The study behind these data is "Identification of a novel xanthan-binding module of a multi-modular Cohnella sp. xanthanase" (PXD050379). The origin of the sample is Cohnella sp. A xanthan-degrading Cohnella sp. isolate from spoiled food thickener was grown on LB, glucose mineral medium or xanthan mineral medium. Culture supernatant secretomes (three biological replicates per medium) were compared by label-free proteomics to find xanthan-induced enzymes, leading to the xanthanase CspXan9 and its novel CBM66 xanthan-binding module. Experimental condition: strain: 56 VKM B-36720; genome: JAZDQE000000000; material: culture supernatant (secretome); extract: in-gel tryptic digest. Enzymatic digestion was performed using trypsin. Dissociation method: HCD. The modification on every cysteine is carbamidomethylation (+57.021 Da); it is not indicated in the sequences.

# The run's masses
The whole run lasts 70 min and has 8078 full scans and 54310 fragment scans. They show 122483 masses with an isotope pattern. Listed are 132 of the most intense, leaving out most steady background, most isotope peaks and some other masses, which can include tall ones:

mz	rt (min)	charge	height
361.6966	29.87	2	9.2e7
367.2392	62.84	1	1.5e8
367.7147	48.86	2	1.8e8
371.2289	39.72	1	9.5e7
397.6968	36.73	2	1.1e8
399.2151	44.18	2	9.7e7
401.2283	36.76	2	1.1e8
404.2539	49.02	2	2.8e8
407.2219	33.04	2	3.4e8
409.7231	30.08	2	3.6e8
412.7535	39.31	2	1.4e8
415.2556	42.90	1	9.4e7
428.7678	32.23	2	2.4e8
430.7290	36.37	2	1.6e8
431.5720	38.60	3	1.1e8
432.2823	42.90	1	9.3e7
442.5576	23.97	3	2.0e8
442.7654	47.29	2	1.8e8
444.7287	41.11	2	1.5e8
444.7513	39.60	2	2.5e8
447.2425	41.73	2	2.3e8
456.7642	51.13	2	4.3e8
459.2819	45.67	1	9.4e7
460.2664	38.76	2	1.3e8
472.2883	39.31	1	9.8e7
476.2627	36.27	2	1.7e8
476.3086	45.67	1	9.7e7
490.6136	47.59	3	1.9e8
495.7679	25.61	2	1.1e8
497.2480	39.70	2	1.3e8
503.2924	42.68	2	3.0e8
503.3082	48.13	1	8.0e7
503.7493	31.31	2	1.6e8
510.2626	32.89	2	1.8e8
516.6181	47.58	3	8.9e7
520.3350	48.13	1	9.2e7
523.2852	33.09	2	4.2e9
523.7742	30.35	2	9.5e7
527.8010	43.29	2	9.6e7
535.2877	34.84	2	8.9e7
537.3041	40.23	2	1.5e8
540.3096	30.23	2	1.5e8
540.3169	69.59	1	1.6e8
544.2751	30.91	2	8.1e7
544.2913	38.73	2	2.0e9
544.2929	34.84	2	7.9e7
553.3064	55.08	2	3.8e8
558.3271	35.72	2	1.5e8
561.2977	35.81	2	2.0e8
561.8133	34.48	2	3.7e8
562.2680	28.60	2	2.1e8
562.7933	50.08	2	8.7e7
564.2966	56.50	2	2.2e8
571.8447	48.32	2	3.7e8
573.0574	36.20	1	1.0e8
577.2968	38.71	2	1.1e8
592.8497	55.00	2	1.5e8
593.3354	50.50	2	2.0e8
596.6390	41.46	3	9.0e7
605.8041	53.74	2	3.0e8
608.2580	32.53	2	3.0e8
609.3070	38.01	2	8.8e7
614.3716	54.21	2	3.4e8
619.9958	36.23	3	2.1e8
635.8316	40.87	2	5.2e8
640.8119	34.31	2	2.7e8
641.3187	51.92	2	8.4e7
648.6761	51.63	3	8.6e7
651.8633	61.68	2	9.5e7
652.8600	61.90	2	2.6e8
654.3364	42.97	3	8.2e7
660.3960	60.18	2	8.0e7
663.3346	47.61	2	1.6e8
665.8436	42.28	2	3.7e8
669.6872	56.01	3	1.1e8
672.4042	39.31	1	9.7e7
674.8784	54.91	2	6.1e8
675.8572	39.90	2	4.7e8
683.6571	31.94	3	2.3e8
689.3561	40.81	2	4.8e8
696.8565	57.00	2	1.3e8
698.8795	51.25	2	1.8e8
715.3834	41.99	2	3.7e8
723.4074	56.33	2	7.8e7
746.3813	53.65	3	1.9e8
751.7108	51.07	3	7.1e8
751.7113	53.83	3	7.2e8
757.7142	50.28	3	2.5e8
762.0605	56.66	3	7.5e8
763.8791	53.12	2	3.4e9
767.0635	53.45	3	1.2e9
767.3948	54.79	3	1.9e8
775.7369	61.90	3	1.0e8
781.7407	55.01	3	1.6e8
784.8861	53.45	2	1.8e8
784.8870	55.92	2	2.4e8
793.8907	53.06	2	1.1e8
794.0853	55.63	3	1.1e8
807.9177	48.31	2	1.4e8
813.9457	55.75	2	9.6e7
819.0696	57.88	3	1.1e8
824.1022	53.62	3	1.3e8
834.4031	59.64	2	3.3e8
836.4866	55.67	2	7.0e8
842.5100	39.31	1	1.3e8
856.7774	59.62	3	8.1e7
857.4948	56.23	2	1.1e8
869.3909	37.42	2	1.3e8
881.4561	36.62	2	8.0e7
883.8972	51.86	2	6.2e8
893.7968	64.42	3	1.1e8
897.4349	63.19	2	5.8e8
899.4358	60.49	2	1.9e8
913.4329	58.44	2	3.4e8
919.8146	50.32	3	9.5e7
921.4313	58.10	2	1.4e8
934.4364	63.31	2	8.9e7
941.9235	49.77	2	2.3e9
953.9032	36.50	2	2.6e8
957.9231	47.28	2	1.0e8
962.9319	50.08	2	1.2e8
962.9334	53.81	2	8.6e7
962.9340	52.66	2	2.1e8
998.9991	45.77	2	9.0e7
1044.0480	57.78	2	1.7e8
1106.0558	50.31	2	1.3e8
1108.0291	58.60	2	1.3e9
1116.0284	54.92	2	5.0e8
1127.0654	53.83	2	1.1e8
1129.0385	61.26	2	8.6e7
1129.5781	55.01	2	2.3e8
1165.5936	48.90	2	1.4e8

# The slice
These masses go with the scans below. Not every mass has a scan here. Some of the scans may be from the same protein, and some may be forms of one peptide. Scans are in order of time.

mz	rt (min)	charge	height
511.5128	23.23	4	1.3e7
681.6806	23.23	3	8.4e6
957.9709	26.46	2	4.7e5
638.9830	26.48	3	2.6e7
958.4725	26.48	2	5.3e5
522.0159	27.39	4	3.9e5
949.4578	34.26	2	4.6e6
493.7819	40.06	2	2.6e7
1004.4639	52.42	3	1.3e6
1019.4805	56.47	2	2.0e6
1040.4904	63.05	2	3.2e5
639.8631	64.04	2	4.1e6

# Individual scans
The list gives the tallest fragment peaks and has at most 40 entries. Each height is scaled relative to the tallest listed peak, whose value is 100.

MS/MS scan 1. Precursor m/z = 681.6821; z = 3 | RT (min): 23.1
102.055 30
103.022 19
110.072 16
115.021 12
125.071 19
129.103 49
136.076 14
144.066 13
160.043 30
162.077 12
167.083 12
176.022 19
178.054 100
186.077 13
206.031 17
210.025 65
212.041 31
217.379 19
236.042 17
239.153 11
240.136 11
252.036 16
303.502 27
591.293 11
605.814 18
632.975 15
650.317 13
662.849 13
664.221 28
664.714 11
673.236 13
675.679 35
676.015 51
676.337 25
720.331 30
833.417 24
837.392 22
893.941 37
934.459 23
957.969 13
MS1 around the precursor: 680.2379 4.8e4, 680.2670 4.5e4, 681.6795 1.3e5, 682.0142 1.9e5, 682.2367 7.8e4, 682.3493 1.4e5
Fragment assignments: 591.293: y6, 720.331: y7 +E, 833.417: y8 +I, 934.459: y9 +T, 837.392: y16++, 893.941: y17++ +L, 957.969: y18++ +Q, 605.814: b11++, 239.153: b2-H2O, 240.136: b2-NH3, 675.679: parent-H2O+++, 676.015: parent-NH3+++, 102.055: immonium E, 110.072: immonium H
Putative IDs:
- KQLAQSSQTHTIESGNASR (prob. 0.90)
From: PspA/IM30 family protein (KB449_21300, A0ABT6TL28, Cohnella hashimotonis)

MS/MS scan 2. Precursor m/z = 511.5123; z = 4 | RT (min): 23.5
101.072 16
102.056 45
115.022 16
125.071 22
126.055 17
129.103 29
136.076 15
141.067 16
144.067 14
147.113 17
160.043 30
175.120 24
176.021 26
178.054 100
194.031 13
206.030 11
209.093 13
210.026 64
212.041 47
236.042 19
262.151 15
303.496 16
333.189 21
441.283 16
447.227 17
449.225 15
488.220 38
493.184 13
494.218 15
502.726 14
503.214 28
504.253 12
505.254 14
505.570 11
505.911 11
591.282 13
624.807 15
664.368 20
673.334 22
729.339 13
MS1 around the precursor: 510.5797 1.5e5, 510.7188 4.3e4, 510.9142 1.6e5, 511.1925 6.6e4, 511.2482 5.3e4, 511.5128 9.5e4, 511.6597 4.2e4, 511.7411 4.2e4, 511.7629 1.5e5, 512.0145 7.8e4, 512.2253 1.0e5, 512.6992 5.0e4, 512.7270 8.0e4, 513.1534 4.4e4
Fragment assignments: 175.120: y1 +R, 262.151: y2 +S, 333.189: y3 +A, 447.227: y4 +N, 504.253: y5 +G, 591.282: y6 +S, 441.283: b4, 729.339: y14-NH3++, 101.072: immonium Q, 102.056: immonium E
Putative IDs:
- KQLAQSSQTHTIESGNASR (prob. 0.90)
From: PspA/IM30 family protein (KB449_21300, A0ABT6TL28, Cohnella hashimotonis)

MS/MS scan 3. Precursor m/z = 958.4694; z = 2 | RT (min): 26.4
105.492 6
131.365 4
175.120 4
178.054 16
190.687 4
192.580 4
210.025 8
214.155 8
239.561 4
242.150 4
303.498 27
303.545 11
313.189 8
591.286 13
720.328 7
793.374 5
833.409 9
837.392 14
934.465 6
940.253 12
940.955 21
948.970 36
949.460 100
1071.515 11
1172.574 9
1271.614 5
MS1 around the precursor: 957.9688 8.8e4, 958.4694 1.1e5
Fragment assignments: 175.120: y1 +R, 591.286: y6, 720.328: y7 +E, 833.409: y8 +I, 934.465: y9 +T, 1071.515: y10 +H, 1172.574: y11 +T, 837.392: y16++, 242.150: b2 +QL, 313.189: b3 +A, 793.374: y15-NH3++, 214.155: a2, 948.970: parent-H2O++, 949.460: parent-NH3++
Putative IDs:
- QLAQSSQTHTIESGNASR at M+1 (prob. 0.98)
From: PspA/IM30 family protein (KB449_21300, A0ABT6TL28, Cohnella hashimotonis)

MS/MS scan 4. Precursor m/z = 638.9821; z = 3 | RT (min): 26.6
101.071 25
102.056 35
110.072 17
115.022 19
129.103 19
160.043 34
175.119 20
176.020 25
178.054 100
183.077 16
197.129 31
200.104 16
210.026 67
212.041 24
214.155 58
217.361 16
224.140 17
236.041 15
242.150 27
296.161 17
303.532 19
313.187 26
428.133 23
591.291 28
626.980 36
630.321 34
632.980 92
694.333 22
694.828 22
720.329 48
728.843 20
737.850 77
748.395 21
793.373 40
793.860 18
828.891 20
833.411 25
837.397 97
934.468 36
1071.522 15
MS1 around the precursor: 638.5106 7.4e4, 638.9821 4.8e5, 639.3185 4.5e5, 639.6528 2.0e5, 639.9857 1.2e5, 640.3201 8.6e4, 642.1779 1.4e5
Against scan 2, the neutral mass is about 128.10 Da lighter. Shared peaks include that scan's y1 and y6. Moved by the same mass: scan 2's b4 to 313.187 (b3 here).
Fragment assignments: 175.119: y1 +R, 591.291: y6, 720.329: y7 +E, 833.411: y8 +I, 934.468: y9 +T, 1071.522: y10 +H, 694.333: y13++ +SQT, 737.850: y14++ +S, 837.397: y16++ +AQ, 242.150: b2 +QL, 313.187: b3 +A, 728.843: y14-H2O++, 793.373: y15-NH3++, 828.891: y16-NH3++, 224.140: b2-H2O, 296.161: b3-NH3, 101.071: a1, 214.155: a2, 632.980: parent-H2O+++, 200.104: internal AQ, 102.056: immonium E, 110.072: immonium H, 694.828: y13++ isotope
Putative IDs:
- QLAQSSQTHTIESGNASR (prob. 0.99)
From: PspA/IM30 family protein (KB449_21300, A0ABT6TL28, Cohnella hashimotonis)

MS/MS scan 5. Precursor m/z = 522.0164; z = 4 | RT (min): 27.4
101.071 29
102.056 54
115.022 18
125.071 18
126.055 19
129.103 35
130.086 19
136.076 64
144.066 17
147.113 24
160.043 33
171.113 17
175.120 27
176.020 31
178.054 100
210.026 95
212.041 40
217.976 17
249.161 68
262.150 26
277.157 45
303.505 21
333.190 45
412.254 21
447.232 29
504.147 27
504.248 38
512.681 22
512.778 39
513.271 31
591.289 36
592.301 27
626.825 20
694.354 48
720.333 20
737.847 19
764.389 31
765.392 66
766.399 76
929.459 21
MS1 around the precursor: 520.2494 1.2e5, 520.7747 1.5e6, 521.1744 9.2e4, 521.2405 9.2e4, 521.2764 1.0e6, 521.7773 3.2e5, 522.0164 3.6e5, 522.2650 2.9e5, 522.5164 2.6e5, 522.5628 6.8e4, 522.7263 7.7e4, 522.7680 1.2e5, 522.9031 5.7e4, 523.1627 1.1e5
Compared with scan 1, this peptide measures about 42.01 Da heavier. Shared peaks include that scan's y6 and y7. Shifted by that mass, divided by the ion's charge: that scan's b11++ to 626.825.
Fragment assignments: 175.120: y1 +R, 262.150: y2 +S, 333.190: y3 +A, 447.232: y4 +N, 504.248: y5 +G, 591.289: y6 +S, 720.333: y7 +E, 737.847: y14++, 171.113: b1 +(ac)-K, 412.254: b3 +QL, 626.825: b11++, 101.071: immonium Q, 102.056: immonium E
Putative IDs:
- (ac)-KQLAQSSQTHTIESGNASR (prob. 0.75)
From: PspA/IM30 family protein (KB449_21300, A0ABT6TL28, Cohnella hashimotonis), if the peptide is right

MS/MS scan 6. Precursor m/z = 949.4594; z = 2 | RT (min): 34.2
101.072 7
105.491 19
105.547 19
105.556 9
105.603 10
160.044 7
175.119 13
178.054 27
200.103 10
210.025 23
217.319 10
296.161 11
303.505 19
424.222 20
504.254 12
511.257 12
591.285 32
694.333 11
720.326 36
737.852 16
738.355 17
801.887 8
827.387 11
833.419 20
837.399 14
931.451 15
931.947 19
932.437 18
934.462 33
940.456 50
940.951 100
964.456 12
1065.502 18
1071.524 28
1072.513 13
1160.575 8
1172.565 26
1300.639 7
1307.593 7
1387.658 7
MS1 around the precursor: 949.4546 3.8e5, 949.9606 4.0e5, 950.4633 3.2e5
Relative to scan 4, the neutral mass is about 17.02 Da lighter. Recurring here: that scan's y6, y7, y8, y9, y10, y13++, y14++ and y16++. Moved by the same mass: that scan's b3 to 296.161.
Fragment assignments: 175.119: y1 +R, 504.254: y5, 591.285: y6 +S, 720.326: y7 +E, 833.419: y8 +I, 934.462: y9 +T, 1071.524: y10 +H, 1172.565: y11 +T, 1300.639: y12 +Q, 1387.658: y13 +S, 694.333: y13++, 737.852: y14++ +S, 801.887: y15++ +Q, 837.399: y16++ +A, 296.161: b3 +(pyro)-QLA, 424.222: b4 +Q, 511.257: b5 +S, 827.387: b8 +SQT, 964.456: b9 +H, 1065.502: b10 +T, 1160.575: b11-H2O, 940.456: parent-H2O++, 940.951: parent-NH3++, 200.103: internal AQ, 101.072: immonium Q, 738.355: y14++ isotope
Putative IDs:
- (pyro)-QLAQSSQTHTIESGNASR (prob. 0.99)
From: PspA/IM30 family protein (KB449_21300, A0ABT6TL28, Cohnella hashimotonis)

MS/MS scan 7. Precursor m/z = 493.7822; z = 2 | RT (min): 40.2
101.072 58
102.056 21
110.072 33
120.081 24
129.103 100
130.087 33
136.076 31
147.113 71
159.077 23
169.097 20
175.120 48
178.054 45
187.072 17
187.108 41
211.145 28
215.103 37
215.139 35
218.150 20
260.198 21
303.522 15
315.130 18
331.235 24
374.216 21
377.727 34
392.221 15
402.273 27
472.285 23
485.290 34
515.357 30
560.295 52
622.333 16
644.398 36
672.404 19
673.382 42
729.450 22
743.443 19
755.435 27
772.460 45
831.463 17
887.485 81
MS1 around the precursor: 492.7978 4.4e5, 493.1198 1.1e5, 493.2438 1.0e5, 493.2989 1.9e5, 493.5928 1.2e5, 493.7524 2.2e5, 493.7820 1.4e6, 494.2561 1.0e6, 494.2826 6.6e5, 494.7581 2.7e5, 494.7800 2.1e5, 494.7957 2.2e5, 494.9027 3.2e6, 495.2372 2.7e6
Fragment assignments: 147.113: y1 +K, 260.198: y2 +L, 331.235: y3 +A, 402.273: y4 +A, 515.357: y5 +L, 644.398: y6 +E, 772.460: y7 +Q, 887.485: y8 +D, 215.103: b2 +VD, 129.103: y1-H2O, 130.087: y1-NH3, 755.435: y7-NH3, 377.727: y7-H2O++, 187.108: a2, 101.072: immonium Q, 102.056: immonium E
Putative IDs:
- VDQELAALK (prob. 0.99)
From: PspA/IM30 family protein (KB449_21300, A0ABT6TL28, Cohnella hashimotonis)

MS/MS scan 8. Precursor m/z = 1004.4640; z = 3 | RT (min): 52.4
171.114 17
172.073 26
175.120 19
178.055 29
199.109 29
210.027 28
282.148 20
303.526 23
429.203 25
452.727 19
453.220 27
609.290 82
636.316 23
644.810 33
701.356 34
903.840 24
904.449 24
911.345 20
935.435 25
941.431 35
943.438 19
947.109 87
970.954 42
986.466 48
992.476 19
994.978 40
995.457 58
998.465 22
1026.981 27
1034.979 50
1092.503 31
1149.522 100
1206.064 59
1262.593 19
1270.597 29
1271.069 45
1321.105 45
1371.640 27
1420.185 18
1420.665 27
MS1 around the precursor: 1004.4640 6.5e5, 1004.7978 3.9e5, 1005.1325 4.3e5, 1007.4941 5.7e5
Fragment assignments: 175.120: y1 +R, 904.449: y7, 452.727: y7++, 609.290: y10++ +PTD, 644.810: y11++ +A, 701.356: y12++ +L, 970.954: y17++, 1034.979: y18++ +Q, 1092.503: y19++ +D, 1149.522: y20++ +N, 1206.064: y21++ +L, 1270.597: y22++ +E, 1321.105: y23++ +T, 1371.640: y24++ +T, 1420.185: y25++ +P, 947.109: y25+++, 172.073: b2 +GN, 453.220: b5-H2O, 998.465: parent-NH3+++, 171.114: internal LG, 199.109: internal PT, 429.203: internal PTTE
Putative IDs:
- GNPTTELNDQGGYFDLAPTDLGENCRR at M+1 (prob. 0.99)
From: Glutamine synthetase (glnA, A0ABT6TFL8, Cohnella hashimotonis)

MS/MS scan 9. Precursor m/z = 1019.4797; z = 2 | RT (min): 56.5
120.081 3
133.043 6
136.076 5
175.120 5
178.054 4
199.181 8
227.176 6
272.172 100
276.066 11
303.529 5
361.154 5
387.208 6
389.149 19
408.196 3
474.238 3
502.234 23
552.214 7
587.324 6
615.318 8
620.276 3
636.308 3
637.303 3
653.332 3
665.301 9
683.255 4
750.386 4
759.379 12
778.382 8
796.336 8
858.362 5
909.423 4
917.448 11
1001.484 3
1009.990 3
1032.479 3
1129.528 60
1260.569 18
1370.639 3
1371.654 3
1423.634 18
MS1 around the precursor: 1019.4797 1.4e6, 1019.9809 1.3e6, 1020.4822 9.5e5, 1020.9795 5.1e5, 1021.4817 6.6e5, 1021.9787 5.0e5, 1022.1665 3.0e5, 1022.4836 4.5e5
Fragment assignments: 175.120: y1 +R, 272.172: y2 +P, 759.379: y7, 917.448: y9 +GT, 1032.479: y10 +D, 1129.528: y11 +P, 1260.569: y12 +M, 1423.634: y13 +Y, 227.176: b2 +LI, 387.208: b3 +C, 502.234: b4 +D, 615.318: b5 +I, 778.382: b6 +Y, 909.423: b7 +M, 199.181: a2, 474.238: a4, 587.324: a5, 750.386: a6, 276.066: internal CD, 389.149: internal ICD, 408.196: internal IYM, 552.214: internal CDIY, 120.081: immonium F, 133.043: immonium C(cam), 136.076: immonium Y
Putative IDs:
- LICDIYMPDGTPFAGDPR (prob. 0.99)
From: a variant or close relative of Glutamine synthetase (glnA, A0ABT6TFL8, Cohnella hashimotonis)

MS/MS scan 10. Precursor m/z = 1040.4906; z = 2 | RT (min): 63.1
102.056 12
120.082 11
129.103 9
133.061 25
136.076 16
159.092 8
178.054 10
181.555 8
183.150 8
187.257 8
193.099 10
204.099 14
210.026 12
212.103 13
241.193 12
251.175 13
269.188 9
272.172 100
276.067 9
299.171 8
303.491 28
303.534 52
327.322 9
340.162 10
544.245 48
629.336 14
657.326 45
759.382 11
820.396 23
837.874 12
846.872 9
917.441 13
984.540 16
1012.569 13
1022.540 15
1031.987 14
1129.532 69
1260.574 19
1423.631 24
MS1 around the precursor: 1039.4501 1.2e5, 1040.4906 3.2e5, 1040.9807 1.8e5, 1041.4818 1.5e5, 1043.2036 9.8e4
Fragment assignments: 272.172: y2 +PR, 759.382: y7, 917.441: y9 +GT, 1129.532: y11 +PD, 1260.574: y12 +M, 1423.631: y13 +Y, 269.188: b2 +(ac)-LI, 544.245: b4 +CD, 657.326: b5 +I, 820.396: b6 +Y, 251.175: b2-H2O, 241.193: a2, 629.336: a5, 276.067: internal CD, 120.082: immonium F, 136.076: immonium Y
Putative IDs:
- (ac)-LICDIYMPDGTPFAGDPR (prob. 0.40)
From: a variant or close relative of Glutamine synthetase (glnA, A0ABT6TFL8, Cohnella hashimotonis), if the peptide is right

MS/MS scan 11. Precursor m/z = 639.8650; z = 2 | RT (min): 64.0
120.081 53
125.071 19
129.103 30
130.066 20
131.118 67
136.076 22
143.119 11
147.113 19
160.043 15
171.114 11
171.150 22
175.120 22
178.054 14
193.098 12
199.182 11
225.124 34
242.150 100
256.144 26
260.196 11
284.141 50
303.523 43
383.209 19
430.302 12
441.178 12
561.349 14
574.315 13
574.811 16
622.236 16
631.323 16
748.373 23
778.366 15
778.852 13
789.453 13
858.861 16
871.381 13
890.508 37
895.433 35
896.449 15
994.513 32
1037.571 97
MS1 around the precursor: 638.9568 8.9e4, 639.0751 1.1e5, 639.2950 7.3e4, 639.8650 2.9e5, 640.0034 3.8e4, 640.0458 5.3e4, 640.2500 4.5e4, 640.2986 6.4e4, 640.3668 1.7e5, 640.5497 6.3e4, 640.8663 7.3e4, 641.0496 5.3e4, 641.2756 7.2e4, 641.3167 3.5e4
Fragment assignments: 147.113: y1 +K, 260.196: y2 +I, 430.302: y4 +GI, 561.349: y5 +M, 789.453: y7 +DL, 890.508: y8 +T, 1037.571: y9 +F, 242.150: b2 +LQ, 129.103: y1-H2O, 574.315: y10-H2O++, 574.811: y10-NH3++, 225.124: b2-NH3, 143.119: internal GI-CO, 171.114: internal GI, 120.081: immonium F
Putative IDs:
- LQFTDLMGIIK (prob. 0.99)
From: Glutamine synthetase (glnA, A0ABT6TFL8, Cohnella hashimotonis)

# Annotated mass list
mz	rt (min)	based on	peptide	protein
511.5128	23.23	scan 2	KQLAQSSQTHTIESGNASR	PspA/IM30 family protein (A0ABT6TL28)
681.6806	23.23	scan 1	KQLAQSSQTHTIESGNASR	PspA/IM30 family protein (A0ABT6TL28)
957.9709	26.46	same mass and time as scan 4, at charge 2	QLAQSSQTHTIESGNASR	PspA/IM30 family protein (A0ABT6TL28)
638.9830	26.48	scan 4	QLAQSSQTHTIESGNASR	PspA/IM30 family protein (A0ABT6TL28)
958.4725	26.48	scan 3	QLAQSSQTHTIESGNASR at M+1	PspA/IM30 family protein (A0ABT6TL28)
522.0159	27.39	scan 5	(ac)-KQLAQSSQTHTIESGNASR (uncertain)	PspA/IM30 family protein (A0ABT6TL28), if the peptide is right
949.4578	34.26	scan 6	(pyro)-QLAQSSQTHTIESGNASR	PspA/IM30 family protein (A0ABT6TL28)
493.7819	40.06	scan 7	VDQELAALK	PspA/IM30 family protein (A0ABT6TL28)
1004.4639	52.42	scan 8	GNPTTELNDQGGYFDLAPTDLGENCRR at M+1	glnA
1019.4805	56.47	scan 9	LICDIYMPDGTPFAGDPR	a variant or close relative of glnA
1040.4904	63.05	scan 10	(ac)-LICDIYMPDGTPFAGDPR (only a guess)	a variant or close relative of glnA, if the peptide is right
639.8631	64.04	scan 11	LQFTDLMGIIK	glnA

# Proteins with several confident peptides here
- Scans 1, 2, 3, 4, 6 and 7: 3 peptides of PspA/IM30 family protein (KB449_21300, A0ABT6TL28, Cohnella hashimotonis). These scans cover residues 150-168 and 212-220 of its 231 residues. Scan 5 may belong here too.
- Scans 8, 9 and 11: 3 peptides of Glutamine synthetase (glnA, A0ABT6TFL8, Cohnella hashimotonis) or of its close relatives. Scan 10 may belong here too.